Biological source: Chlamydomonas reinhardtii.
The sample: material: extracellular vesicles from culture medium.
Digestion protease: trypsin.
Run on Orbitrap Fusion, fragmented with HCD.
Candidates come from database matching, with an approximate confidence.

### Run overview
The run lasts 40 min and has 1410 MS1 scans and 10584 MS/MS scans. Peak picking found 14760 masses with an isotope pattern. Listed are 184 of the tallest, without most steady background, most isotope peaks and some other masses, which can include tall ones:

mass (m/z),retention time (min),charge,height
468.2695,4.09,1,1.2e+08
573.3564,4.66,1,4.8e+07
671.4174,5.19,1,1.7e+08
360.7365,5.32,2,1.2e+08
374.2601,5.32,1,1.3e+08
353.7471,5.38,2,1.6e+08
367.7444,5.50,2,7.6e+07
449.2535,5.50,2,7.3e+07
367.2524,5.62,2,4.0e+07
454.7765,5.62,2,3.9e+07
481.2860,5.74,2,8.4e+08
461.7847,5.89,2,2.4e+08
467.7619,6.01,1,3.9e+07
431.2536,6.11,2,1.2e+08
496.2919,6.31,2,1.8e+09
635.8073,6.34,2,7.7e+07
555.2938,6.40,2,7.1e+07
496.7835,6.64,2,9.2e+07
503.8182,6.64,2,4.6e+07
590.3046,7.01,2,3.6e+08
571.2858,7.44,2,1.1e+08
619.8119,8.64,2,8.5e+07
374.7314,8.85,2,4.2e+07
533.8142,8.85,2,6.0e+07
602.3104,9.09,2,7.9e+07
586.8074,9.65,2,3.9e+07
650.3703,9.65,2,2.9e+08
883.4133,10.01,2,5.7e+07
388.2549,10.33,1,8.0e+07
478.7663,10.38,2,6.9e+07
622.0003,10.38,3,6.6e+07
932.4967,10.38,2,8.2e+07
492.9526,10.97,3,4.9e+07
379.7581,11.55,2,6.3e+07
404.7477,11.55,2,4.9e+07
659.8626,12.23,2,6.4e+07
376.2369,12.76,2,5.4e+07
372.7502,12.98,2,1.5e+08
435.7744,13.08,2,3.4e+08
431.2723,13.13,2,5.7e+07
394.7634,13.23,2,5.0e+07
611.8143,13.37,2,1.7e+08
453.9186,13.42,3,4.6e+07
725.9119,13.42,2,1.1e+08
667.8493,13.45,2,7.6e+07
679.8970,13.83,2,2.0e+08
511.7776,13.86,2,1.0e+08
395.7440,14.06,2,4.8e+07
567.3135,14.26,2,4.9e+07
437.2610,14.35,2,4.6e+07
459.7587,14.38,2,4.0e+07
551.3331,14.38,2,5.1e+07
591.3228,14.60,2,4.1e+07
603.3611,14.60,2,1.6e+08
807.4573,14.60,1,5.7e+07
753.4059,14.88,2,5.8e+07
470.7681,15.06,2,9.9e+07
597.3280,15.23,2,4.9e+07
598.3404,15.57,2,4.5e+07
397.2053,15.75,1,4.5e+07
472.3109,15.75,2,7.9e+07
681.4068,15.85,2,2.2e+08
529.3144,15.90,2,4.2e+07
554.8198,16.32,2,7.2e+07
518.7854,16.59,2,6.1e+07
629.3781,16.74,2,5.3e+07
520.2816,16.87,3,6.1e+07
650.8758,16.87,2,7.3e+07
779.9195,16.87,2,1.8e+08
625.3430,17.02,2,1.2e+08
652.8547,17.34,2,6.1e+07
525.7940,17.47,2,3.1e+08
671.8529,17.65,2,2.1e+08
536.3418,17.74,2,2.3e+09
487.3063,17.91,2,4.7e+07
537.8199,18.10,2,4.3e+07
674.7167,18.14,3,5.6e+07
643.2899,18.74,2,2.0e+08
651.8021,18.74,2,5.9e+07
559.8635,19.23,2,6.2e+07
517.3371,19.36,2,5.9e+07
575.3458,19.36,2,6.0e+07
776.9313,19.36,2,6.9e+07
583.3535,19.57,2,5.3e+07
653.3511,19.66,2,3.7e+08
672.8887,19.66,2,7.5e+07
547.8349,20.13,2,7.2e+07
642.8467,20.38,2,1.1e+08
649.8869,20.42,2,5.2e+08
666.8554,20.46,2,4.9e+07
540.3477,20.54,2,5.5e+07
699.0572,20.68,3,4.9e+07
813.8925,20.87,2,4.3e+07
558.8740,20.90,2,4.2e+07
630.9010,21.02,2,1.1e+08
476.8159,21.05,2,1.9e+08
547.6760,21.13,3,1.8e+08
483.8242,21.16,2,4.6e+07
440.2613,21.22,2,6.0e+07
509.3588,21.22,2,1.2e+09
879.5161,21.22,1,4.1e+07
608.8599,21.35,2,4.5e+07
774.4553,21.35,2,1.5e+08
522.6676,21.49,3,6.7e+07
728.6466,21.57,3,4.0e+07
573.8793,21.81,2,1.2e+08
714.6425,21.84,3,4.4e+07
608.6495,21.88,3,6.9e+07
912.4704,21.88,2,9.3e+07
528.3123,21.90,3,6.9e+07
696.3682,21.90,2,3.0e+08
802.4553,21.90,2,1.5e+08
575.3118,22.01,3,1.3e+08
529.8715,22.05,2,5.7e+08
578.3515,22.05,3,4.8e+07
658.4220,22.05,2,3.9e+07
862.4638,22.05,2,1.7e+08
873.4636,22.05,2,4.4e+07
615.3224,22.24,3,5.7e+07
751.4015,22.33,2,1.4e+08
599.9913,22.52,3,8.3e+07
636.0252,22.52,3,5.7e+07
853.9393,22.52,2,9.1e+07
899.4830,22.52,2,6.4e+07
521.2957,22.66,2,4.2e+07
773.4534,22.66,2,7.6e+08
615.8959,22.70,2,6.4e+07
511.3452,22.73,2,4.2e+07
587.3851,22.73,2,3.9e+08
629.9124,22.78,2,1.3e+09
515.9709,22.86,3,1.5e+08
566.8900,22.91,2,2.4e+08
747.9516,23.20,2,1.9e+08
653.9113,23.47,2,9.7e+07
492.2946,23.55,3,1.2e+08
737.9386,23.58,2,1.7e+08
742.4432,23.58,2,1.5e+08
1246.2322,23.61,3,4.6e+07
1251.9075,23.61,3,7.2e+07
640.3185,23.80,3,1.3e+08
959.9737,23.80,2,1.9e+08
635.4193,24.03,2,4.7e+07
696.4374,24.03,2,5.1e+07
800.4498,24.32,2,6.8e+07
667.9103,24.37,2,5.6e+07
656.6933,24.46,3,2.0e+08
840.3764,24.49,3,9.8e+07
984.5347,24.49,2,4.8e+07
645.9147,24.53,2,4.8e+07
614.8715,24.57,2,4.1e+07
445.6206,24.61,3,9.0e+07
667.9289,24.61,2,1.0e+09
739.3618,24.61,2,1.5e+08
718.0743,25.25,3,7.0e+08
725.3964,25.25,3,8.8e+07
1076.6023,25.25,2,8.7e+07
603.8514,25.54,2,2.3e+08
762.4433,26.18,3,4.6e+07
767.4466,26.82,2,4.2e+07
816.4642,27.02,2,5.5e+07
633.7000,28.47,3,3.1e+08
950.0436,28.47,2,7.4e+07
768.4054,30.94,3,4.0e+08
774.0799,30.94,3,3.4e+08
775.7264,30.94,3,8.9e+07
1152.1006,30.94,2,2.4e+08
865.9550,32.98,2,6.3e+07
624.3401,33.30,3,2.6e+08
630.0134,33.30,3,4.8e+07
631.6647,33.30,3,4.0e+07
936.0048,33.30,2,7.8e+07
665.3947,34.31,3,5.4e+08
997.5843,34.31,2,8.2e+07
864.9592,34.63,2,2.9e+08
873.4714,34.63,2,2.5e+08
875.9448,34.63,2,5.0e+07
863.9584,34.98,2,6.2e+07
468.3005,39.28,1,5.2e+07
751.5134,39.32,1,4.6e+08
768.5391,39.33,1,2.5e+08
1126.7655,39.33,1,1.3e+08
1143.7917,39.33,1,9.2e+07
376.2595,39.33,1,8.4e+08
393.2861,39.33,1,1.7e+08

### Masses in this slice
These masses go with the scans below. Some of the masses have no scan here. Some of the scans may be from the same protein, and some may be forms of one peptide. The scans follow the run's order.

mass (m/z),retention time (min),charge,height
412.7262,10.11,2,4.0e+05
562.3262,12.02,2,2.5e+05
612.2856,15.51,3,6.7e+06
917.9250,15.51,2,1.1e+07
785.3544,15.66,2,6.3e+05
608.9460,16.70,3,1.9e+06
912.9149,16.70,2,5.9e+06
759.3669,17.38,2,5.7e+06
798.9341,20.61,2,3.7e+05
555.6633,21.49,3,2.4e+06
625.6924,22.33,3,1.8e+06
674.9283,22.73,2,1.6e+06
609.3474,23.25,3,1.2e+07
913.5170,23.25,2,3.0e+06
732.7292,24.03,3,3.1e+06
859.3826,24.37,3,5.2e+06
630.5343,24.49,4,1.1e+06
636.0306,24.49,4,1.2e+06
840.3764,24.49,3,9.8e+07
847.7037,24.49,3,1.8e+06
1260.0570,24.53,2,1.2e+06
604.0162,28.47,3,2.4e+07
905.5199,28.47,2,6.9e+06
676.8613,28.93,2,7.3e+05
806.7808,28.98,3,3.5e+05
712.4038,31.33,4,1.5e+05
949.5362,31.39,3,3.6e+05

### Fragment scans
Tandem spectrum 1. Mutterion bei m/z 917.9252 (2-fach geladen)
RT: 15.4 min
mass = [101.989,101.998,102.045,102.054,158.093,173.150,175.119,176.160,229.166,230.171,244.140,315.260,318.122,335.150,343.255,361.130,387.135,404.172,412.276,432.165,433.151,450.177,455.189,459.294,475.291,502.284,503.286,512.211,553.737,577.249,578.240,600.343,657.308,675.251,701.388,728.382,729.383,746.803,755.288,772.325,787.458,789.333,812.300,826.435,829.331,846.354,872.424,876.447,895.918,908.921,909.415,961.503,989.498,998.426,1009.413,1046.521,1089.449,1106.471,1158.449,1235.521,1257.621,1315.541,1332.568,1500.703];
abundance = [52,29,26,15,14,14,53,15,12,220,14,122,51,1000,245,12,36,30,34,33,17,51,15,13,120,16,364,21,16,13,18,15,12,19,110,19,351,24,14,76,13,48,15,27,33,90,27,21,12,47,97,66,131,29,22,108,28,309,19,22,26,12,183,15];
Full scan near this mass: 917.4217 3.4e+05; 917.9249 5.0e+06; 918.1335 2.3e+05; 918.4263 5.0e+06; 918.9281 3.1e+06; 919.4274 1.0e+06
Matched peaks: 158.09 [y1-NH3], 175.12 [y1], 230.17 [intact tag], 315.26 [a1], 318.12 [y2-NH3], 335.15 [y2], 343.26 [b1], 387.14 [internal C(cam)PE], 432.17 [y3-H2O], 433.15 [y3-NH3], 450.18 [y3], 455.19 [internal PNQN(deam)], 475.29 [a2], 503.29 [b2], 553.74 [y9^2], 578.24 [y4], 600.34 [b3], 675.25 [y5-NH3], 701.39 [a4], 729.38 [b4], 746.80 [y12^2], 789.33 [y6], 826.44 [b5], 829.33 [y7-NH3], 846.35 [y7], 908.92 [parent-H2O^2], 909.42 [parent-NH3^2], 961.50 [a6], 989.50 [b6], 1009.41 [y8], 1046.52 [b7], 1089.45 [y9-NH3], 1106.47 [y9], 1235.52 [y10], 1257.62 [b9], 1315.54 [y11-NH3], 1332.57 [y11], 1500.70 [b11]
Likeliest peptide: (tmt)-LC(cam)PEPYGPNQN(deam)C(cam)R
Probability: 99%
Alternatives: none found

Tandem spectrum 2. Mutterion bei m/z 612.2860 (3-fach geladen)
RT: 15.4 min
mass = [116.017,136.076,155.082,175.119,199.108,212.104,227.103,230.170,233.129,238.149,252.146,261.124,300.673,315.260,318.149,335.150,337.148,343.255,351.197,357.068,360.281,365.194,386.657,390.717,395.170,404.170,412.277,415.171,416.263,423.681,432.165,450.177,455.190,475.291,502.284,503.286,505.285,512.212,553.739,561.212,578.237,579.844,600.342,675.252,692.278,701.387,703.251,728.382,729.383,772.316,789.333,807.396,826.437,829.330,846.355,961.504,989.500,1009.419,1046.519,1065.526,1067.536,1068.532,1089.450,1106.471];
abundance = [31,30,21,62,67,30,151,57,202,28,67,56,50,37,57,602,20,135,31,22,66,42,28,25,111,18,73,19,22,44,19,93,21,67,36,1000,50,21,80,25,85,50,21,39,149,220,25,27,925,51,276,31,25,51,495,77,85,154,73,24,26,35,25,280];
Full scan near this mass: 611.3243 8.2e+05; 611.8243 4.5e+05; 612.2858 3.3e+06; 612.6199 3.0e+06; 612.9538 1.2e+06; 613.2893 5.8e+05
Same neutral mass as scan 1, at another charge and at about the same time. Shared peaks include that scan's y2, y3, y4, y6, y7, y8, y9 and y9^2.
Matched peaks: 136.08 [Imm-Y], 155.08 [internal GP], 175.12 [y1], 199.11 [internal PE-CO], 212.10 [internal PN], 227.10 [internal PE], 230.17 [intact tag], 233.13 [internal PY-CO], 261.12 [internal PY], 315.26 [a1], 335.15 [y2], 343.26 [b1], 386.66 [y6-NH3^2], 395.17 [y6^2], 415.17 [y7-NH3^2], 423.68 [y7^2], 432.17 [y3-H2O], 450.18 [y3], 455.19 [internal PNQN(deam)], 475.29 [a2], 503.29 [b2], 553.74 [y9^2], 561.21 [y4-NH3], 578.24 [y4], 600.34 [b3], 675.25 [y5-NH3], 692.28 [y5], 701.39 [a4], 729.38 [b4], 789.33 [y6], 826.44 [b5], 829.33 [y7-NH3], 846.36 [y7], 961.50 [a6], 989.50 [b6], 1009.42 [y8], 1046.52 [b7], 1089.45 [y9-NH3], 1106.47 [y9]
Likeliest peptide: (tmt)-LC(cam)PEPYGPNQN(deam)C(cam)R
Probability: 99%
Alternatives: none found

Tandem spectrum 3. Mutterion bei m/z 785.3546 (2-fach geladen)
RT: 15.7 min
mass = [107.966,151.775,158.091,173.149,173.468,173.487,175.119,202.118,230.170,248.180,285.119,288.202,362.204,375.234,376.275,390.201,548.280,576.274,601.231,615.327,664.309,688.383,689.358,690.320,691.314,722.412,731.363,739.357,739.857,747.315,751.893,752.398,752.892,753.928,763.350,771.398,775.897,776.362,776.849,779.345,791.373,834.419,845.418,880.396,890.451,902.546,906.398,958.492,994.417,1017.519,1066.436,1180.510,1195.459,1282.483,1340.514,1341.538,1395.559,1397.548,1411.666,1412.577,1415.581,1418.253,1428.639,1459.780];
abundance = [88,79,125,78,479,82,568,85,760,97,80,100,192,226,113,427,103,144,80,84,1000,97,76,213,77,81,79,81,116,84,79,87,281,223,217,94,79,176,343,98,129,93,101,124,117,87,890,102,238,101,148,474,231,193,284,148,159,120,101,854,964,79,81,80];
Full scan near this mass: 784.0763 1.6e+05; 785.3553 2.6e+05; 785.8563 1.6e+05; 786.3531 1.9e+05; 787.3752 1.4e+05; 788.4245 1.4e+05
Matched peaks: 158.09 [y1-NH3], 175.12 [y1], 230.17 [intact tag], 288.20 [y2], 362.20 [a1], 375.23 [y3], 390.20 [b1], 548.28 [a2], 576.27 [b2], 664.31 [y5], 690.32 [b3], 776.36 [parent-H2O^2], 776.85 [parent-NH3^2], 779.35 [y6], 791.37 [b4], 880.40 [y7], 906.40 [b5], 994.42 [y8], 1066.44 [b6], 1180.51 [y9], 1195.46 [b7], 1282.48 [b8]
Likeliest peptide: (tmt)-C(cam)WNTDC(cam)ESLR
Probability: 99%
Alternatives: none found

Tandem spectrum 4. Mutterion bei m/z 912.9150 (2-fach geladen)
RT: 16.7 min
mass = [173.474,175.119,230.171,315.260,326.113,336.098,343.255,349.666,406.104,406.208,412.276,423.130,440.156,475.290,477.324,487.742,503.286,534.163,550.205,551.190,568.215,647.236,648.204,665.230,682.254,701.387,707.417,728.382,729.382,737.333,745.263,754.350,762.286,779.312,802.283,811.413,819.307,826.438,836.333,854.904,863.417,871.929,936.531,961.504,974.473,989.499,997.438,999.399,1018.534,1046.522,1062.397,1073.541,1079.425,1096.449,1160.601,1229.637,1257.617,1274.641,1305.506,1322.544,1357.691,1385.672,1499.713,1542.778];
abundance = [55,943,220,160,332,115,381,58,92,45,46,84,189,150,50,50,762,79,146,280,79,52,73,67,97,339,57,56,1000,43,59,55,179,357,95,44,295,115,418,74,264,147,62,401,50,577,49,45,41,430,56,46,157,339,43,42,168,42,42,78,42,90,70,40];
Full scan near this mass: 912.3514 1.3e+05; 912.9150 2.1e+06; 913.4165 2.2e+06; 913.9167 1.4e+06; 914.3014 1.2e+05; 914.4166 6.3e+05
Compared with scan 1, this peptide measures about 10.02 Da lighter. Recurring here: scan 1's b1, b2, b4, b5, b6, b7, b9 and y1. Moved by the same mass: that scan's y3 to 440.16, y4 to 568.22, y6 to 779.31, y7 to 836.33, y8 to 999.40.
Matched peaks: 175.12 [y1], 230.17 [intact tag], 315.26 [a1], 326.11 [y2], 343.26 [b1], 423.13 [y3-NH3], 440.16 [y3], 475.29 [a2], 503.29 [b2], 550.21 [y4-H2O], 551.19 [y4-NH3], 568.22 [y4], 665.23 [y5-NH3], 682.25 [y5], 701.39 [a4], 729.38 [b4], 762.29 [y6-NH3], 779.31 [y6], 819.31 [y7-NH3], 826.44 [b5], 836.33 [y7], 961.50 [a6], 989.50 [b6], 999.40 [y8], 1046.52 [b7], 1079.43 [y9-NH3], 1096.45 [y9], 1257.62 [b9], 1322.54 [y11], 1385.67 [b10], 1499.71 [b11]
Likeliest peptide: (tmt)-LC(cam)PEPYGPNQNC(triox)R
Probability: 90%
Alternatives: none found

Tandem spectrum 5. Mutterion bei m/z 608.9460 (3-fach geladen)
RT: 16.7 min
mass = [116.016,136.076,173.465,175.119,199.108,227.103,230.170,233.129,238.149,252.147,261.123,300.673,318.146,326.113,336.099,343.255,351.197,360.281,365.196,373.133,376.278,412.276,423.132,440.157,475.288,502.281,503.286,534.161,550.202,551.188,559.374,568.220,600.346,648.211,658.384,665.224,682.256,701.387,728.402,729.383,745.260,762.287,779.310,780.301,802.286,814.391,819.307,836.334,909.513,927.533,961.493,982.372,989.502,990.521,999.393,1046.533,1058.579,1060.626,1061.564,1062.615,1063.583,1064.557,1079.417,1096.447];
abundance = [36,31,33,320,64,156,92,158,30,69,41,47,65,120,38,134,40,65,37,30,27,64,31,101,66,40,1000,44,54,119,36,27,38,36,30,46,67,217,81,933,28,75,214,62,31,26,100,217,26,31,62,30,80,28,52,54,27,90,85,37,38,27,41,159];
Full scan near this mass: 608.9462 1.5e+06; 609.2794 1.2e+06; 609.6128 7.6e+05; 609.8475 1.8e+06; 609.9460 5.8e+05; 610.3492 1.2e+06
The same neutral mass as scan 4, at another charge and at about the same time. The peaks in common include that scan's y2, y3, y4, y5, y6, y7, y8 and y9.
Matched peaks: 136.08 [Imm-Y], 175.12 [y1], 199.11 [internal PE-CO], 227.10 [internal PE], 230.17 [intact tag], 233.13 [internal PY-CO], 261.12 [internal PY], 318.15 [internal PYG], 326.11 [y2], 343.26 [b1], 423.13 [y3-NH3], 440.16 [y3], 475.29 [a2], 503.29 [b2], 550.20 [y4-H2O], 551.19 [y4-NH3], 568.22 [y4], 600.35 [b3], 665.22 [y5-NH3], 682.26 [y5], 701.39 [a4], 729.38 [b4], 762.29 [y6-NH3], 779.31 [y6], 819.31 [y7-NH3], 836.33 [y7], 982.37 [y8-NH3], 989.50 [b6], 999.39 [y8], 1079.42 [y9-NH3], 1096.45 [y9]
Likeliest peptide: (tmt)-LC(cam)PEPYGPNQNC(triox)R
Probability: 90%
Alternatives: none found

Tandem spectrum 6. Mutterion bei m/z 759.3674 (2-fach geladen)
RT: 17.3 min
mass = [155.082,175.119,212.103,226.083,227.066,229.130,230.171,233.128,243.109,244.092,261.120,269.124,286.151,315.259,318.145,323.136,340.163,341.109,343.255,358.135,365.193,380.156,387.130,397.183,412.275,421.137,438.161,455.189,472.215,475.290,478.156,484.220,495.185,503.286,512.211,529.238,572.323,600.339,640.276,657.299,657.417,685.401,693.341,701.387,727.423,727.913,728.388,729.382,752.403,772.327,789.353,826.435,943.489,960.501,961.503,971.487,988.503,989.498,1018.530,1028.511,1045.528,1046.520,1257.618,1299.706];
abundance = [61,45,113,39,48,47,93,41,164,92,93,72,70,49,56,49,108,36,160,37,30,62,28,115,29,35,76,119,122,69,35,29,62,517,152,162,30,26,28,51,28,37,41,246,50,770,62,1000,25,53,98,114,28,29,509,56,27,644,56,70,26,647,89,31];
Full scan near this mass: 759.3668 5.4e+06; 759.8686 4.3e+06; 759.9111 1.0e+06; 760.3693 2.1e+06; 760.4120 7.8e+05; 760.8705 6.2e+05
Compared with scan 4, this peptide measures about 307.10 Da lighter. The peaks in common include scan 4's b1, b2, b4, b5, b6, b7 and b9. Moved by the same mass: scan 4's y4 to 261.12 (y2 here), y6 to 472.22 (y4 here), y7 to 529.24 (y5 here), y9 to 789.35 (y7 here).
Matched peaks: 155.08 [internal GP], 212.10 [internal PN], 230.17 [intact tag], 243.11 [y2-H2O], 244.09 [y2-NH3], 261.12 [y2], 269.12 [internal GPN], 315.26 [a1], 318.15 [internal PYG], 340.16 [internal PNQ], 343.26 [b1], 358.14 [y3-NH3], 397.18 [internal GPNQ], 455.19 [y4-NH3], 472.22 [y4], 475.29 [a2], 503.29 [b2], 512.21 [y5-NH3], 529.24 [y5], 600.34 [b3], 657.30 [internal PYGPNQ], 701.39 [a4], 729.38 [b4], 772.33 [y7-NH3], 789.35 [y7], 826.44 [b5], 961.50 [a6], 971.49 [b6-H2O], 989.50 [b6], 1018.53 [a7], 1028.51 [b7-H2O], 1046.52 [b7], 1257.62 [b9]
Likeliest peptide: (tmt)-LC(cam)PEPYGPNQN
Probability: 99%
Alternatives: none found

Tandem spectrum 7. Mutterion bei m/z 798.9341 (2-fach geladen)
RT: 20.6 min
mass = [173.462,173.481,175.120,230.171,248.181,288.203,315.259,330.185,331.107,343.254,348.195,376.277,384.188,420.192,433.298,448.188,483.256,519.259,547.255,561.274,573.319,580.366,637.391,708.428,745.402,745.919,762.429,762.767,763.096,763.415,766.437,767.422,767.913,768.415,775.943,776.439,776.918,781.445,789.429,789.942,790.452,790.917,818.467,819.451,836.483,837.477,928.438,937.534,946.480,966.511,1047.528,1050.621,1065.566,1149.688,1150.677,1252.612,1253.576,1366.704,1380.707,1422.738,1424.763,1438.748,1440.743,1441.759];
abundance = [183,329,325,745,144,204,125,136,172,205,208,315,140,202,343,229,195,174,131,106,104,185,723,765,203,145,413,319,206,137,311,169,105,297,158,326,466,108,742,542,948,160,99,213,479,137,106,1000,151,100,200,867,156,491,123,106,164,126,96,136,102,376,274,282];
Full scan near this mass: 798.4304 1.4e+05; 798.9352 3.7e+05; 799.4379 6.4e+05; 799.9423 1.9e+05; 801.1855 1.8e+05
Matched peaks: 230.17 [intact tag], 331.11 [b4-H2O], 376.28 [y1], 384.19 [b5-CH4SO], 420.19 [a5], 433.30 [y2], 448.19 [b5], 483.26 [b6-CH4SO], 519.26 [a6], 547.26 [b6], 580.37 [y3], 637.39 [y4], 708.43 [y5], 836.48 [y6], 937.53 [y7], 1050.62 [y8], 1149.69 [y9]
Likeliest peptide: GGSM(ox)VVLTQAGFGK(tmt)
Probability: 99%
Alternatives: none found

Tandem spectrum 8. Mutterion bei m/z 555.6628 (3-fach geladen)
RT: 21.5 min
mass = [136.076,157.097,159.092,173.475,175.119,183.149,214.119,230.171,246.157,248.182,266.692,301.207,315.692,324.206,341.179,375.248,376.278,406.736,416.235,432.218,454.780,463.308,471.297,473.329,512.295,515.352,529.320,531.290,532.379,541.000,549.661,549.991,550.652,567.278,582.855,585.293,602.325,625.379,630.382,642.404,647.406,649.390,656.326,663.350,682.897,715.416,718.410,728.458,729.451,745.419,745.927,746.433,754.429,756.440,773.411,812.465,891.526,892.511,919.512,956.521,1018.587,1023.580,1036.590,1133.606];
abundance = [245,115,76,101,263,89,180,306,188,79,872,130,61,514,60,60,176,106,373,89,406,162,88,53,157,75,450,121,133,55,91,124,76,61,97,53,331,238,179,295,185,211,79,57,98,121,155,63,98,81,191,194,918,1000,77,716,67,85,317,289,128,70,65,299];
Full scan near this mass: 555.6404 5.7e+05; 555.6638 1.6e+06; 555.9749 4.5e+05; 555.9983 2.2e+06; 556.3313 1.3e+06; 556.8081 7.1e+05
Matched peaks: 136.08 [Imm-Y], 175.12 [y1], 230.17 [intact tag], 266.69 [y2^2], 301.21 [b1], 315.69 [y3-NH3^2], 324.21 [y3^2], 416.24 [b2], 512.30 [y6^2], 515.35 [y2-NH3], 529.32 [b3], 532.38 [y2], 549.66 [parent-H2O^3], 549.99 [parent-NH3^3], 625.38 [y8^2], 630.38 [y3-NH3], 642.40 [b4], 647.41 [y3], 682.90 [y9^2], 728.46 [y4-H2O], 729.45 [y4-NH3], 756.44 [b5], 892.51 [y5-NH3], 919.51 [b6], 1018.59 [b7], 1023.58 [y6], 1133.61 [b8]
Likeliest peptide: (tmt)-ADIINYVN(deam)K(tmt)R
Probability: 99%
Alternatives: none found

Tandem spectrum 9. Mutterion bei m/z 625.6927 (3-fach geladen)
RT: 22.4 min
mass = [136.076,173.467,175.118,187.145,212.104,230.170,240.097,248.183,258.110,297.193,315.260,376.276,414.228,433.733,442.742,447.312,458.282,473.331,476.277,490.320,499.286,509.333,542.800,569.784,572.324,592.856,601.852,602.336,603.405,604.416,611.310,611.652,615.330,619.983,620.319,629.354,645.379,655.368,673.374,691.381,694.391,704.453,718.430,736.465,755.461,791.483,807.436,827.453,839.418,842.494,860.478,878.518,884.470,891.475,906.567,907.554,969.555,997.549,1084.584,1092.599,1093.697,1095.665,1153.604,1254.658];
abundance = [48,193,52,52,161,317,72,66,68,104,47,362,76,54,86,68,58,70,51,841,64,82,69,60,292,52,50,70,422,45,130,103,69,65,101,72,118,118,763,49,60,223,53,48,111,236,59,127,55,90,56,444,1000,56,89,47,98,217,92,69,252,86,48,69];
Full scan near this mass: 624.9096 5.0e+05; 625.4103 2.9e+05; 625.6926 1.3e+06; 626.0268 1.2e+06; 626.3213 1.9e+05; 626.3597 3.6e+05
Matched peaks: 212.10 [internal PGG], 230.17 [intact tag], 376.28 [y1], 458.28 [b2], 490.32 [y2], 572.32 [b3], 601.85 [y10^2], 603.41 [y3], 645.38 [a4], 655.37 [b4-H2O], 673.37 [b4], 704.45 [y4], 791.48 [y5], 827.45 [b6], 878.52 [y6], 884.47 [b7], 969.56 [a8], 997.55 [b8], 1084.58 [b9], 1153.60 [b10-H2O], 1254.66 [b11-H2O]
Likeliest peptide: (tmt)-DLNTPGGISSTLNK(tmt)
Probability: 99%
Alternatives: none found

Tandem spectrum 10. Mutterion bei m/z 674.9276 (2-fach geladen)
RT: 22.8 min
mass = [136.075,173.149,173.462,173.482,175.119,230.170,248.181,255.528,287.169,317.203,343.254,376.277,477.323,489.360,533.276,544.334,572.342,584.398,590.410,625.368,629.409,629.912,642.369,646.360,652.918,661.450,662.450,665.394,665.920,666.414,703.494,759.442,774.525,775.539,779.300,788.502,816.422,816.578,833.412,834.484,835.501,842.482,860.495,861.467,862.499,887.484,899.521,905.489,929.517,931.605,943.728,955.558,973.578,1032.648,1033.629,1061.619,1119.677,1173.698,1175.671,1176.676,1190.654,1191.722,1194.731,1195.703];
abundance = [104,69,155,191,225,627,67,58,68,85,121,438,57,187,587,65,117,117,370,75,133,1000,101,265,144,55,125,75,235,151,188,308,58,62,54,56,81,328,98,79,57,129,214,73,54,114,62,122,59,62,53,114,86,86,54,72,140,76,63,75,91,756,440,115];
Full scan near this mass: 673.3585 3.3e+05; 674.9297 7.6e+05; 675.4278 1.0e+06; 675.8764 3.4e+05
Matched peaks: 230.17 [intact tag], 317.20 [b1], 376.28 [y1], 489.36 [y2], 533.28 [b3], 590.41 [y3], 646.36 [b4], 665.92 [parent-H2O^2], 666.41 [parent-NH3^2], 703.49 [y4], 759.44 [b5], 816.58 [y5], 842.48 [b6-H2O], 860.50 [b6], 931.61 [y6], 955.56 [b7-H2O], 973.58 [b7], 1032.65 [y7]
Likeliest peptide: (tmt)-STN(deam)IITIK(tmt)
Probability: 99%
Alternatives: none found

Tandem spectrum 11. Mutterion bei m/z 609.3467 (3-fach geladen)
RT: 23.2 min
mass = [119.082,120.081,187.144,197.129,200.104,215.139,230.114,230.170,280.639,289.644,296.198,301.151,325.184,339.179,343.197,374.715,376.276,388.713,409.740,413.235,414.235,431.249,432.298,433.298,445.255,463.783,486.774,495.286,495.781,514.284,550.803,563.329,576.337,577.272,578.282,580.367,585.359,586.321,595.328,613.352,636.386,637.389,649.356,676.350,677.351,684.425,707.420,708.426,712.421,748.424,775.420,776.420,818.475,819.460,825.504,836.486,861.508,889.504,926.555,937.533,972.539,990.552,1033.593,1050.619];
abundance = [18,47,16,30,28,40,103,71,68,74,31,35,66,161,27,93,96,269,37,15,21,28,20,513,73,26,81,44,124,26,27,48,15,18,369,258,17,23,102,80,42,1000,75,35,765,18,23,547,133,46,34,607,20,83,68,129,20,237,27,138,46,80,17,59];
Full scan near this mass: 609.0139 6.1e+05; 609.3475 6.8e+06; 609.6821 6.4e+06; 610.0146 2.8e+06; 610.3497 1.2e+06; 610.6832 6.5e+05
Compared with scan 7, the neutral mass is about 229.16 Da heavier. The peaks in common include scan 7's y1, y2, y3, y4, y5, y6, y7 and y8. Moved by the same mass: scan 7's b5 to 677.35, b6 to 776.42.
Matched peaks: 120.08 [Imm-F], 187.14 [internal LT-CO], 197.13 [internal LT-H2O], 200.10 [internal QA], 215.14 [internal LT], 230.11 [internal TQ], 230.17 [intact tag], 301.15 [internal TQA], 343.20 [internal LTQ], 376.28 [y1], 413.24 [b3-H2O], 414.24 [internal LTQA], 431.25 [b3], 433.30 [y2], 514.28 [b4-CH4SO], 578.28 [b4], 580.37 [y3], 613.35 [b5-CH4SO], 637.39 [y4], 649.36 [a5], 677.35 [b5], 708.43 [y5], 712.42 [b6-CH4SO], 748.42 [a6], 776.42 [b6], 819.46 [y6-NH3], 825.50 [b7-CH4SO], 836.49 [y6], 861.51 [a7], 889.50 [b7], 926.56 [b8-CH4SO], 937.53 [y7], 972.54 [b8-H2O], 990.55 [b8], 1033.59 [y8-NH3], 1050.62 [y8]
Likeliest peptide: (tmt)-GGSM(ox)VVLTQAGFGK(tmt)
Probability: 99%
Alternatives: none found

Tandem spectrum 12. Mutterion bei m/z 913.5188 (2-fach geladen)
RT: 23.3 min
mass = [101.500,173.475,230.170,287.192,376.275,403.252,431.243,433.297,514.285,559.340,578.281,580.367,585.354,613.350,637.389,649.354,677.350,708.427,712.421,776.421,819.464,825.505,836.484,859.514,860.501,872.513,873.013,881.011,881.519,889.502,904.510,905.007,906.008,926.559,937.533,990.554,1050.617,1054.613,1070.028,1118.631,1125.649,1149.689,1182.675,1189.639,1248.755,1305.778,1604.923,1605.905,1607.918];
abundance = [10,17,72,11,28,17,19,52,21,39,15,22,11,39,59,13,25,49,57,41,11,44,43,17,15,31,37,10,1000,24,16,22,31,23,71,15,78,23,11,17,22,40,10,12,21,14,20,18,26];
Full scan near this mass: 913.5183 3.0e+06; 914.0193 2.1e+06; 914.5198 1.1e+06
Same neutral mass as scan 11, at another charge and at about the same time. The peaks in common include that scan's y1, y2, y3, y4, y5, y6, y7 and y8.
Matched peaks: 230.17 [intact tag], 287.19 [b1], 376.28 [y1], 403.25 [a3], 431.24 [b3], 433.30 [y2], 514.29 [b4-CH4SO], 578.28 [b4], 580.37 [y3], 613.35 [b5-CH4SO], 637.39 [y4], 649.35 [a5], 677.35 [b5], 708.43 [y5], 712.42 [b6-CH4SO], 776.42 [b6], 819.46 [y6-NH3], 825.51 [b7-CH4SO], 836.48 [y6], 881.52 [parent-CH4SO^2], 889.50 [b7], 904.51 [parent-H2O^2], 905.01 [parent-NH3^2], 926.56 [b8-CH4SO], 937.53 [y7], 990.55 [b8], 1050.62 [y8], 1054.61 [b9-CH4SO], 1125.65 [b10-CH4SO], 1149.69 [y9], 1182.68 [b11-CH4SO], 1189.64 [b10], 1248.76 [y10]
Likeliest peptide: (tmt)-GGSM(ox)VVLTQAGFGK(tmt)
Probability: 99%
Alternatives: none found

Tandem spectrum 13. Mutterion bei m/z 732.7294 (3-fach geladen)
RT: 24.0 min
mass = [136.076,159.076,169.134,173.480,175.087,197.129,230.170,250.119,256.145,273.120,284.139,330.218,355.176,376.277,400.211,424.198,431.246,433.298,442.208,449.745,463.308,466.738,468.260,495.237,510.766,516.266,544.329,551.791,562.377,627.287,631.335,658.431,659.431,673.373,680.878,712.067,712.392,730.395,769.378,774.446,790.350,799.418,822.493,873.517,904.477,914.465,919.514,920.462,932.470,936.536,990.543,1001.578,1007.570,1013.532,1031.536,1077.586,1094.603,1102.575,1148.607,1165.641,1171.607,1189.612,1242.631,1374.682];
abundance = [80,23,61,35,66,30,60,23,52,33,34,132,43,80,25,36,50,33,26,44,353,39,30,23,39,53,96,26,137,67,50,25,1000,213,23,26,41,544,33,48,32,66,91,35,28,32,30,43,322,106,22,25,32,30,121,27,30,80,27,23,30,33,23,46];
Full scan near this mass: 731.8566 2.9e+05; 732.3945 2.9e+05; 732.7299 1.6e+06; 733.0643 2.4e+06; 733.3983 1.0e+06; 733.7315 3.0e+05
Matched peaks: 136.08 [Imm-Y], 159.08 [internal AS], 169.13 [internal PV-CO], 197.13 [internal PV], 230.17 [intact tag], 273.12 [internal SAN], 330.22 [y4^2], 376.28 [y1], 431.25 [b2], 463.31 [y2], 544.33 [b3], 562.38 [y3], 659.43 [y4], 673.37 [b4], 730.40 [b5], 822.49 [y5], 904.48 [a6], 914.47 [b6-H2O], 919.51 [y6-NH3], 932.47 [b6], 936.54 [y6], 990.54 [y7-NH3], 1007.57 [y7], 1013.53 [b7-H2O], 1031.54 [b7], 1077.59 [y8-NH3], 1094.60 [y8], 1102.58 [b8], 1148.61 [y9-NH3], 1165.64 [y9], 1171.61 [b9-H2O], 1189.61 [b9], 1242.63 [b10-H2O], 1374.68 [b11]
Likeliest peptide: (tmt)-NSIEGW(ox)VASANYPVSK(tmt)
Probability: 90%
Alternatives: none found

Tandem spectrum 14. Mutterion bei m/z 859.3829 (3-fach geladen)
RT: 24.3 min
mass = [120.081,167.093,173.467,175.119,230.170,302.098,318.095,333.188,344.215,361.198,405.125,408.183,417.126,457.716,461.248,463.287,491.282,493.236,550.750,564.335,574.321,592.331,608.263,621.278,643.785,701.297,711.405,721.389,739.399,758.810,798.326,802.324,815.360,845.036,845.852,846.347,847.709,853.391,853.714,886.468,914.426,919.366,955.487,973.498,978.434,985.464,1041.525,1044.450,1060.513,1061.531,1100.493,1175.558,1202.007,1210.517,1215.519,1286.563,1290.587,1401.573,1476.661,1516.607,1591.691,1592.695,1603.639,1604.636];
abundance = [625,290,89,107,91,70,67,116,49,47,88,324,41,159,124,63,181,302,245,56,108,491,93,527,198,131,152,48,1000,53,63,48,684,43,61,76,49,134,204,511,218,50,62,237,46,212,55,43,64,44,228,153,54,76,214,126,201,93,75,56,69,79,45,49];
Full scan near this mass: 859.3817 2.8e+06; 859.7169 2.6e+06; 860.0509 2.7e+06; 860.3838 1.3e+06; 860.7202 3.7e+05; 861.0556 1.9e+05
Matched peaks: 120.08 [Imm-F], 175.12 [y1], 230.17 [intact tag], 302.10 [internal DDA], 318.10 [internal SDD], 333.19 [y3], 344.22 [b2], 405.13 [internal SSDD], 408.18 [y6^2], 417.13 [internal DDAD], 457.72 [y7^2], 461.25 [y4], 463.29 [a3], 491.28 [b3], 493.24 [y8^2], 550.75 [y9^2], 564.34 [a4], 574.32 [b4-H2O], 592.33 [b4], 608.26 [y10^2], 621.28 [y5], 643.79 [y11^2], 701.30 [y12^2], 711.41 [a5], 721.39 [b5-H2O], 739.40 [b5], 758.81 [y13^2], 798.33 [y6-NH3], 802.32 [y14^2], 815.36 [y6], 853.71 [parent-NH3^3], 886.47 [b6], 914.43 [y7], 955.49 [b7-H2O], 973.50 [b7], 978.43 [b16^2], 985.46 [y8], 1100.49 [y9], 1175.56 [b9], 1215.52 [y10], 1286.56 [y11], 1290.59 [b10], 1401.57 [y12], 1476.66 [b12], 1516.61 [y13], 1591.69 [b13], 1592.70 [b13 M+1], 1603.64 [y14], 1604.64 [y14 M+1]
Likeliest peptide: (tmt)-GGFTFFSSDDADDAVH(cam)C(cam)QGTR
Probability: 90%
Alternatives: none found

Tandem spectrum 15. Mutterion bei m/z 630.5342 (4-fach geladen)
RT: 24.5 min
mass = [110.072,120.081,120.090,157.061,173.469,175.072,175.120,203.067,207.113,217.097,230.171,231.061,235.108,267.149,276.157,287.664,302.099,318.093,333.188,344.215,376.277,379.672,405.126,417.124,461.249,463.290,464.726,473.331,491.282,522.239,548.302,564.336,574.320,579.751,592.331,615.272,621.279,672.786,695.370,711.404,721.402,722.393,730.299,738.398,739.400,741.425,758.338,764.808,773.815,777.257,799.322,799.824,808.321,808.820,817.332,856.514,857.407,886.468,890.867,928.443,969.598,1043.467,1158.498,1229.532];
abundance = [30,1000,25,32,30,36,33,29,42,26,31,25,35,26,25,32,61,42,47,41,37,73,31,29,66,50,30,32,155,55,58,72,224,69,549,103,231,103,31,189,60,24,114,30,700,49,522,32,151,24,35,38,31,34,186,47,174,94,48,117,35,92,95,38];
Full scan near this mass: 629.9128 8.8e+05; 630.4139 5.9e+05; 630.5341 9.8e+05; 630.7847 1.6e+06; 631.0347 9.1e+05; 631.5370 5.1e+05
Compared with scan 14, this peptide measures about 57.02 Da lighter. Shared peaks include scan 14's b3, b4, b5, b6, y1, y3, y4 and y5. Moved by the same mass, divided by the ion's charge: that scan's y6 to 758.34, y6^2 to 379.67, y7 to 857.41, y8 to 928.44, y8^2 to 464.73.
Matched peaks: 110.07 [Imm-H], 120.08 [Imm-F], 157.06 [internal SS-H2O], 175.07 [internal SS], 175.12 [y1], 203.07 [internal SD], 207.11 [internal FS-CO], 217.10 [internal FS-H2O], 230.17 [intact tag], 231.06 [internal DD], 235.11 [internal FS], 302.10 [internal DDA], 318.09 [internal SDD], 333.19 [y3], 344.22 [b2], 379.67 [y6^2], 405.13 [internal SSDD], 417.12 [internal DDAD], 461.25 [y4], 463.29 [a3], 464.73 [y8^2], 491.28 [b3], 522.24 [y9^2], 564.34 [a4], 574.32 [b4-H2O], 579.75 [y10^2], 592.33 [b4], 615.27 [y11^2], 621.28 [y5], 672.79 [y12^2], 711.40 [a5], 730.30 [y13^2], 739.40 [b5], 758.34 [y6], 764.81 [y14-H2O^2], 773.82 [y14^2], 808.32 [y15-H2O^2], 808.82 [y15-NH3^2], 817.33 [y15^2], 857.41 [y7], 886.47 [b6], 890.87 [y16^2], 928.44 [y8], 1043.47 [y9], 1158.50 [y10], 1229.53 [y11]
Likeliest peptide: (tmt)-GGFTFFSSDDADDAVHC(cam)QGTR
Probability: 99%
Alternatives: none found

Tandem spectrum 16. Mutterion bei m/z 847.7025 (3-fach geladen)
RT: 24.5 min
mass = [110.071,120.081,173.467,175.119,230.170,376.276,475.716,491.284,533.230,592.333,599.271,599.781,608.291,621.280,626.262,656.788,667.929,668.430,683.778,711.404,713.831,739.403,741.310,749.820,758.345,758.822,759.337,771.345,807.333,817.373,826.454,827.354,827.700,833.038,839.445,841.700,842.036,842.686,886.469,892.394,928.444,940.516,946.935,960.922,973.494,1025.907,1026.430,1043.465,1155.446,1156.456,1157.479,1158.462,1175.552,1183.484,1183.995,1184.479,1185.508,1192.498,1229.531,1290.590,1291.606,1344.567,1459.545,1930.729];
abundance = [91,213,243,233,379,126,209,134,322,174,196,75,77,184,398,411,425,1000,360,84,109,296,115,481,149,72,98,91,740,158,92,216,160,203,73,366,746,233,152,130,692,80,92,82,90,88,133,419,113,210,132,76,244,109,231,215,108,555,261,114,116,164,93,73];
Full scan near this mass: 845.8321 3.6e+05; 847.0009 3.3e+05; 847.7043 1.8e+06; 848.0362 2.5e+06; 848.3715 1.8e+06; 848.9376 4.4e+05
Compared with scan 15, this peptide measures about 21.98 Da heavier. Recurring here: scan 15's b4, b5, b6, y1, y5, y6, y8 and y9. Moved by the same mass, divided by the ion's charge: that scan's y11^2 to 626.26, y12^2 to 683.78.
Matched peaks: 110.07 [Imm-H], 120.08 [Imm-F], 175.12 [y1], 230.17 [intact tag], 491.28 [b3], 592.33 [b4], 621.28 [y5], 626.26 [y11^2], 683.78 [y12^2], 711.40 [a5], 739.40 [b5], 741.31 [y6-NH3], 758.35 [y6], 841.70 [parent-H2O^3], 842.04 [parent-NH3^3], 886.47 [b6], 928.44 [y8], 960.92 [b16^2], 973.49 [b7], 1025.91 [y18^2], 1043.47 [y9], 1175.55 [b9], 1184.00 [b20^2], 1290.59 [b10]
Likeliest peptide: (tmt)-GGFTFFSSDDADDAVHC(cam)QGTR with a sodium ion in place of a proton (+21.982 Da); the site is not settled
Probability: 90%
Alternatives: none found

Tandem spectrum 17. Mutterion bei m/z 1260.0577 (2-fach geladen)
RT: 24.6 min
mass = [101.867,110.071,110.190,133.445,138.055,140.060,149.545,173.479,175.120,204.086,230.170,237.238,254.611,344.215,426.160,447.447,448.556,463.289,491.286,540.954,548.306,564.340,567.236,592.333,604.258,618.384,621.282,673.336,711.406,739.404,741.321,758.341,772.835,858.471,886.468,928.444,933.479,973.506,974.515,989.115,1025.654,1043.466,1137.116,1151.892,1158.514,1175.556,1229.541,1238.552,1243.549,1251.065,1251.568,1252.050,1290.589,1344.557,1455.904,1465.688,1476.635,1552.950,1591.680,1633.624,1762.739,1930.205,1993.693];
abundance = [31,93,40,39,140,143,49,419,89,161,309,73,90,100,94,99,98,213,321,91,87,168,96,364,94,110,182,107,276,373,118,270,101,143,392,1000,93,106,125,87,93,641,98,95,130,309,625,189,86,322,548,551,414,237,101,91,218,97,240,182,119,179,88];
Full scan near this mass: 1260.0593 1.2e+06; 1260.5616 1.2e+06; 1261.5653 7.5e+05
The same neutral mass as scan 15, at another charge and at about the same time. Recurring here: scan 15's b6, y1, y5, y6, y8, y9, y10 and y11.
Matched peaks: 110.07 [Imm-H], 175.12 [y1], 230.17 [intact tag], 344.22 [b2], 426.16 [internal HC(cam)Q], 463.29 [a3], 491.29 [b3], 564.34 [a4], 592.33 [b4], 604.26 [y5-NH3], 621.28 [y5], 711.41 [a5], 739.40 [b5], 741.32 [y6-NH3], 758.34 [y6], 858.47 [a6], 886.47 [b6], 928.44 [y8], 973.51 [b7], 974.52 [b7 M+1], 1043.47 [y9], 1158.51 [y10], 1175.56 [b9], 1229.54 [y11], 1251.07 [parent-H2O^2], 1251.57 [parent-NH3^2], 1290.59 [b10], 1344.56 [y12], 1476.64 [b12], 1591.68 [b13], 1762.74 [y16-H2O]
Likeliest peptide: (tmt)-GGFTFFSSDDADDAVHC(cam)QGTR
Probability: 99%
Alternatives: none found

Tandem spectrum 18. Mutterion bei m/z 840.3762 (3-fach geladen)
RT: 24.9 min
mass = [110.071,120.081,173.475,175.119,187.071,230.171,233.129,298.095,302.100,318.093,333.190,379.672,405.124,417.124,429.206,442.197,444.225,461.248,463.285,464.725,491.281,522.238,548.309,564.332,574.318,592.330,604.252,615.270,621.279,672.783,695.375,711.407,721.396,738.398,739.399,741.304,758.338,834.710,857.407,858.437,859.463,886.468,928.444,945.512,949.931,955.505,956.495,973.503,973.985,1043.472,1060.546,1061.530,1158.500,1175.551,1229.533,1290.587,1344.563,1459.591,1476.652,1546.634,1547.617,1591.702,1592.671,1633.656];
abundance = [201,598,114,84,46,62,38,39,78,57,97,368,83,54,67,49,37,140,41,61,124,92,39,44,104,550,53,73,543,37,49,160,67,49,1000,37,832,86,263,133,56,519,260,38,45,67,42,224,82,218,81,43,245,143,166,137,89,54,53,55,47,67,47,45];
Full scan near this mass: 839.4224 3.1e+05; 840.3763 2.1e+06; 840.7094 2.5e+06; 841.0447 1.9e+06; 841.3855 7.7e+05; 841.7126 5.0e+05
Same neutral mass as scan 15, in a different charge state and at about the same time. Shared peaks include scan 15's y8, y8^2, y9, y9^2, y10, y11, y11^2 and y12^2.
Matched peaks: 110.07 [Imm-H], 120.08 [Imm-F], 175.12 [y1], 187.07 [internal DA], 230.17 [intact tag], 298.10 [internal HC(cam)], 302.10 [internal DDA], 318.09 [internal SDD], 333.19 [y3], 379.67 [y6^2], 405.12 [internal SSDD], 417.12 [internal DDAD], 429.21 [y7^2], 444.23 [y4-NH3], 461.25 [y4], 463.29 [a3], 464.73 [y8^2], 491.28 [b3], 522.24 [y9^2], 564.33 [a4], 574.32 [b4-H2O], 592.33 [b4], 604.25 [y5-NH3], 615.27 [y11^2], 621.28 [y5], 672.78 [y12^2], 711.41 [a5], 721.40 [b5-H2O], 739.40 [b5], 758.34 [y6], 857.41 [y7], 886.47 [b6], 928.44 [y8], 949.93 [b16^2], 973.50 [b7], 1043.47 [y9], 1158.50 [y10], 1175.55 [b9], 1229.53 [y11], 1290.59 [b10], 1344.56 [y12], 1459.59 [y13], 1476.65 [b12], 1546.63 [y14], 1633.66 [y15]
Likeliest peptide: (tmt)-GGFTFFSSDDADDAVHC(cam)QGTR
Probability: 99%
Alternatives: none found

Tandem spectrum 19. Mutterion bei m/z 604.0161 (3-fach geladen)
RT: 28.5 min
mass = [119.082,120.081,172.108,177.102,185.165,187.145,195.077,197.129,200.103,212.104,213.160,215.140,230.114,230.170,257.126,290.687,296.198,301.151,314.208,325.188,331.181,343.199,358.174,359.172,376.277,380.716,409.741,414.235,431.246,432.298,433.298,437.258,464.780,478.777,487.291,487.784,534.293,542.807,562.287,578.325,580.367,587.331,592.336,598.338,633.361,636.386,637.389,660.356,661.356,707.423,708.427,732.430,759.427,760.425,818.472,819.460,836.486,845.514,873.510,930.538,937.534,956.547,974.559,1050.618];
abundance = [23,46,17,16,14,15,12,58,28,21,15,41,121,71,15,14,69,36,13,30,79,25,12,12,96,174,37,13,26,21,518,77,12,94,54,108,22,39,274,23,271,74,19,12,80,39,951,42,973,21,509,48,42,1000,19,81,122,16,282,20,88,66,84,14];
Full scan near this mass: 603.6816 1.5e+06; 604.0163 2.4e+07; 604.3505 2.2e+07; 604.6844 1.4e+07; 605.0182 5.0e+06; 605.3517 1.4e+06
Relative to scan 11, the neutral mass is about 15.99 Da lighter. Shared peaks include that scan's y1, y2, y3, y4, y5, y6, y7 and y8. Shifted by that mass: scan 11's b4 to 562.29, b5 to 661.36, b6 to 760.43, b7 to 873.51, b8 to 974.56.
Matched peaks: 120.08 [Imm-F], 172.11 [internal QA-CO], 185.17 [internal VL-CO], 187.15 [internal LT-CO], 197.13 [internal LT-H2O], 200.10 [internal QA], 212.10 [internal TQ-H2O], 213.16 [internal VL], 215.14 [internal LT], 230.11 [internal TQ], 230.17 [intact tag], 257.13 [internal QAG], 290.69 [y3^2], 296.20 [internal VLT-H2O], 301.15 [internal TQA], 314.21 [internal VLT], 325.19 [internal LTQ-H2O], 343.20 [internal LTQ], 358.17 [internal TQAG], 376.28 [y1], 414.24 [internal LTQA], 431.25 [b3], 433.30 [y2], 534.29 [a4], 562.29 [b4], 580.37 [y3], 598.34 [parent-NH3^3], 633.36 [a5], 637.39 [y4], 661.36 [b5], 708.43 [y5], 732.43 [a6], 760.43 [b6], 819.46 [y6-NH3], 836.49 [y6], 845.51 [a7], 873.51 [b7], 937.53 [y7], 956.55 [b8-H2O], 974.56 [b8], 1050.62 [y8]
Likeliest peptide: (tmt)-GGSMVVLTQAGFGK(tmt)
Probability: 99%
Alternatives: none found

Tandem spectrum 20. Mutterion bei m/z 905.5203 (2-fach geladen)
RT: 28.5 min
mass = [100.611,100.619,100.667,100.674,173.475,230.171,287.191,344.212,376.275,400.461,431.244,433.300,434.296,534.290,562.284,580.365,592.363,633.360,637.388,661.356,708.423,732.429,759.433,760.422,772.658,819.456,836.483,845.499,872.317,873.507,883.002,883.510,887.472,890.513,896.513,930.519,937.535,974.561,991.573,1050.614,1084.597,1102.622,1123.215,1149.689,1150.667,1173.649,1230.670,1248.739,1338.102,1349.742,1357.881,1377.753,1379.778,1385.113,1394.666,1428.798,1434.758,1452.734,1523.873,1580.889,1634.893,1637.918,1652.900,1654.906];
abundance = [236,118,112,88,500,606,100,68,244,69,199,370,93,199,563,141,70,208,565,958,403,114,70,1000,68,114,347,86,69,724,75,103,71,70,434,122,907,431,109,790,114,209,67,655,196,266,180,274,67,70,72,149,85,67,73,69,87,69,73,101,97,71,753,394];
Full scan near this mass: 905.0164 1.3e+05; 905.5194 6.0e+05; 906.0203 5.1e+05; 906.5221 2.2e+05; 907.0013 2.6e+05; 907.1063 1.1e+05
Same neutral mass as scan 19, in a different charge state and at about the same time. Recurring here: scan 19's y1, y2, y3, y4, y5, y6, y7 and y8.
Matched peaks: 230.17 [intact tag], 287.19 [b1], 344.21 [b2], 376.28 [y1], 431.24 [b3], 433.30 [y2], 534.29 [a4], 562.28 [b4], 580.37 [y3], 633.36 [a5], 637.39 [y4], 661.36 [b5], 708.42 [y5], 732.43 [a6], 760.42 [b6], 819.46 [y6-NH3], 836.48 [y6], 873.51 [b7], 896.51 [parent-H2O^2], 937.54 [y7], 974.56 [b8], 1050.61 [y8], 1084.60 [b9-H2O], 1102.62 [b9], 1149.69 [y9], 1173.65 [b10], 1230.67 [b11], 1248.74 [y10], 1349.74 [a12], 1377.75 [b12], 1379.78 [y11], 1434.76 [b13]
Likeliest peptide: (tmt)-GGSMVVLTQAGFGK(tmt)
Probability: 99%
Alternatives: none found

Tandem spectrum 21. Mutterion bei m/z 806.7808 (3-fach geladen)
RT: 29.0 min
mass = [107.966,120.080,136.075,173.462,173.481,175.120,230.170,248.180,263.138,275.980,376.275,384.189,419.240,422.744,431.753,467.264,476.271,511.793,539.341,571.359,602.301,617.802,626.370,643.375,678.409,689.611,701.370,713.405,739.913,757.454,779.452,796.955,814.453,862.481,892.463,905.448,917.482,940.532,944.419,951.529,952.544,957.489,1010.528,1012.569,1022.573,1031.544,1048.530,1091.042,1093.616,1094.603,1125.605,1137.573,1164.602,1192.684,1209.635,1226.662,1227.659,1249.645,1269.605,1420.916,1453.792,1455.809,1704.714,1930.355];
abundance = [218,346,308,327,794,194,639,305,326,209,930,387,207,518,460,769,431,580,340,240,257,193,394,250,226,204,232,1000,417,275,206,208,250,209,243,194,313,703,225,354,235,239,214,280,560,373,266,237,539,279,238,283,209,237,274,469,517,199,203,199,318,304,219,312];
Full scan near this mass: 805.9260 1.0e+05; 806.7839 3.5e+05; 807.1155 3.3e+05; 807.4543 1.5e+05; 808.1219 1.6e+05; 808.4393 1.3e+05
Matched peaks: 136.08 [Imm-Y], 230.17 [intact tag], 376.28 [y1], 539.34 [y2], 626.37 [y3], 678.41 [b4], 713.41 [y4], 779.45 [b5], 862.48 [b6-H2O], 940.53 [y6], 951.53 [b7], 1022.57 [b8], 1093.62 [b9], 1125.61 [y8], 1192.68 [b10], 1209.64 [y9-NH3], 1226.66 [y9], 1227.66 [y9 M+1]
Likeliest peptide: (tmt)-ITYATTAAAVTNANLSSYK(tmt)
Probability: 99%
Alternatives: none found

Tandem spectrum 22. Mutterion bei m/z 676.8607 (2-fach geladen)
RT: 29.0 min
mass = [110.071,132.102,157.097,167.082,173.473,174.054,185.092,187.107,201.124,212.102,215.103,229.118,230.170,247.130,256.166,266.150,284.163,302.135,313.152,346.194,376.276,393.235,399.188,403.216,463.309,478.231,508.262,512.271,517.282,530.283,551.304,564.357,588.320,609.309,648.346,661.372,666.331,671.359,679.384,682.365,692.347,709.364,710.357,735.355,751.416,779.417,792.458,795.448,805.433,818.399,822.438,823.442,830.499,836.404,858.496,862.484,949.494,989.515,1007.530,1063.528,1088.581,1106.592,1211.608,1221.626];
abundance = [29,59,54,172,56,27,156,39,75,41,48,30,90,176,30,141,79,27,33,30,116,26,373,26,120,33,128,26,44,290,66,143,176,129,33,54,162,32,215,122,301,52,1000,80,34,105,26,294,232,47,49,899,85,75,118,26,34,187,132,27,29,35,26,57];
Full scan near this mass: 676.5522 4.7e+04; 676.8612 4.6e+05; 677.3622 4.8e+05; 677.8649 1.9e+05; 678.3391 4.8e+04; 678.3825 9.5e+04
Matched peaks: 132.10 [y1], 157.10 [internal PS-CO], 167.08 [internal PS-H2O], 185.09 [internal PS], 187.11 [internal SV], 215.10 [internal VD], 229.12 [y2-H2O], 230.17 [intact tag], 247.13 [y2], 266.15 [internal PSV-H2O], 284.16 [internal PSV], 302.14 [internal SVD], 346.19 [y3], 393.24 [b1], 399.19 [internal PSVD], 508.26 [b2], 512.27 [y5-H2O], 530.28 [y5], 609.31 [b3], 682.37 [a4], 692.35 [b4-H2O], 710.36 [b4], 795.45 [a5], 805.43 [b5-H2O], 823.44 [b5], 989.52 [b7-H2O], 1007.53 [b7], 1088.58 [b8-H2O], 1106.59 [b8], 1221.63 [b9]
Likeliest peptide: (tmt)-YDTTIPSVDI
Probability: 99%
Alternatives: none found

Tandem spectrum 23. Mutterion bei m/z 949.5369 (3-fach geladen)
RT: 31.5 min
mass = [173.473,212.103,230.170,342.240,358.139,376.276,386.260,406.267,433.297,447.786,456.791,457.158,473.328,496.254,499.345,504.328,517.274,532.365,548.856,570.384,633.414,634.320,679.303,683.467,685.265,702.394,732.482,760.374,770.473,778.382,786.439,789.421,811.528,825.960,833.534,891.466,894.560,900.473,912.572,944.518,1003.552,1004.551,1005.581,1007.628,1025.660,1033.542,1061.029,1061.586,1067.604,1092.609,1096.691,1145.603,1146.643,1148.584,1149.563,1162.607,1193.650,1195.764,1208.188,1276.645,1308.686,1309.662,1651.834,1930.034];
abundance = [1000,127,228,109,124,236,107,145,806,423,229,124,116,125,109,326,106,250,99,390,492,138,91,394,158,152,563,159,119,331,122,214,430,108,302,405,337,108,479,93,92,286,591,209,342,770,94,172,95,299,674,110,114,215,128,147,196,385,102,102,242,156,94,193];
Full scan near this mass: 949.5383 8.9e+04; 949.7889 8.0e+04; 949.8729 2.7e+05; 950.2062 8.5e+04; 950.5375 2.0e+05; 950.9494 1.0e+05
Matched peaks: 230.17 [intact tag], 358.14 [internal NQD], 376.28 [y1], 386.26 [b2], 433.30 [y2], 499.35 [b3], 532.37 [y3], 570.38 [b4], 633.41 [y4], 683.47 [b5], 732.48 [y5], 811.53 [b6], 833.53 [y6], 894.56 [b7-H2O], 912.57 [b7], 1005.58 [y8], 1025.66 [b8], 1092.61 [y9], 1096.69 [b9], 1193.65 [y10], 1195.76 [b10], 1308.69 [y11], 1651.83 [y14]
Likeliest peptide: (tmt)-GVLALQTIAVTNQDTSGN(deam)TVTVGK(tmt)
Probability: 95%
Alternatives: none found

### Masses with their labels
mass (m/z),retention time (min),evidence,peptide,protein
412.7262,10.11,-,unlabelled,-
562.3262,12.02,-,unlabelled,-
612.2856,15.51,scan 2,(tmt)-LC(cam)PEPYGPNQN(deam)C(cam)R,Uncharacterized protein (A0A2K3DJ22)
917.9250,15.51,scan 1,(tmt)-LC(cam)PEPYGPNQN(deam)C(cam)R,Uncharacterized protein (A0A2K3DJ22)
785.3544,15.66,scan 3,(tmt)-C(cam)WNTDC(cam)ESLR,Uncharacterized protein (A0A2K3DJ22)
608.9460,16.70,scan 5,(tmt)-LC(cam)PEPYGPNQNC(triox)R,Uncharacterized protein (A0A2K3DJ22)
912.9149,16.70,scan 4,(tmt)-LC(cam)PEPYGPNQNC(triox)R,Uncharacterized protein (A0A2K3DJ22)
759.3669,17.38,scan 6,(tmt)-LC(cam)PEPYGPNQN,Uncharacterized protein (A0A2K3DJ22)
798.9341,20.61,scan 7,GGSM(ox)VVLTQAGFGK(tmt),Uncharacterized protein (A0A2K3DJ22)
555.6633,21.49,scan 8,(tmt)-ADIINYVN(deam)K(tmt)R,Uncharacterized protein (A0A2K3DJ22)
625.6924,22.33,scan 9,(tmt)-DLNTPGGISSTLNK(tmt),Uncharacterized protein (A0A2K3DJ22)
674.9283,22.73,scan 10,(tmt)-STN(deam)IITIK(tmt),Uncharacterized protein (A0A2K3DJ22)
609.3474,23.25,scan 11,(tmt)-GGSM(ox)VVLTQAGFGK(tmt),Uncharacterized protein (A0A2K3DJ22)
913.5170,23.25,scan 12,(tmt)-GGSM(ox)VVLTQAGFGK(tmt),Uncharacterized protein (A0A2K3DJ22)
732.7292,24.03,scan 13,(tmt)-NSIEGW(ox)VASANYPVSK(tmt),Uncharacterized protein (A0A2K3DJ22)
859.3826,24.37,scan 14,(tmt)-GGFTFFSSDDADDAVH(cam)C(cam)QGTR,Uncharacterized protein (A0A2K3DJ22)
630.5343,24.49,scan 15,(tmt)-GGFTFFSSDDADDAVHC(cam)QGTR,Uncharacterized protein (A0A2K3DJ22)
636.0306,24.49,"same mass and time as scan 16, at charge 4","(tmt)-GGFTFFSSDDADDAVHC(cam)QGTR and a sodium ion in place of a proton (+21.982 Da), position not fixed by the fragments",Uncharacterized protein (A0A2K3DJ22)
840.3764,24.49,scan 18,(tmt)-GGFTFFSSDDADDAVHC(cam)QGTR,Uncharacterized protein (A0A2K3DJ22)
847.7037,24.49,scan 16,(tmt)-GGFTFFSSDDADDAVHC(cam)QGTR + a sodium ion in place of a proton (+21.982 Da) (site open),Uncharacterized protein (A0A2K3DJ22)
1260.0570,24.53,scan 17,(tmt)-GGFTFFSSDDADDAVHC(cam)QGTR,Uncharacterized protein (A0A2K3DJ22)
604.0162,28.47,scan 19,(tmt)-GGSMVVLTQAGFGK(tmt),Uncharacterized protein (A0A2K3DJ22)
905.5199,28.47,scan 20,(tmt)-GGSMVVLTQAGFGK(tmt),Uncharacterized protein (A0A2K3DJ22)
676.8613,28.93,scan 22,(tmt)-YDTTIPSVDI,Uncharacterized protein (A0A2K3DJ22)
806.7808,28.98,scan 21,(tmt)-ITYATTAAAVTNANLSSYK(tmt),Uncharacterized protein (A0A2K3DJ22)
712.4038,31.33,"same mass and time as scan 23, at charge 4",(tmt)-GVLALQTIAVTNQDTSGN(deam)TVTVGK(tmt),Uncharacterized protein (A0A2K3DJ22)
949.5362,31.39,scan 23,(tmt)-GVLALQTIAVTNQDTSGN(deam)TVTVGK(tmt),Uncharacterized protein (A0A2K3DJ22)

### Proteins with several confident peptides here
- Scans 1, 2, 3, 4, 5, 6, 7, 8, 9, 10, 11, 12, 13, 14, 15, 16, 17, 18, 19, 20, 21, 22 and 23: 12 peptides of Uncharacterized protein (CHLRE_07g321400v5, A0A2K3DJ22). These scans cover residues 117-137, 174-208, 216-229, 236-259, 324-336, 477-500, 1061-1070, 1089-1098 and 1140-1147 of its 1914 residues.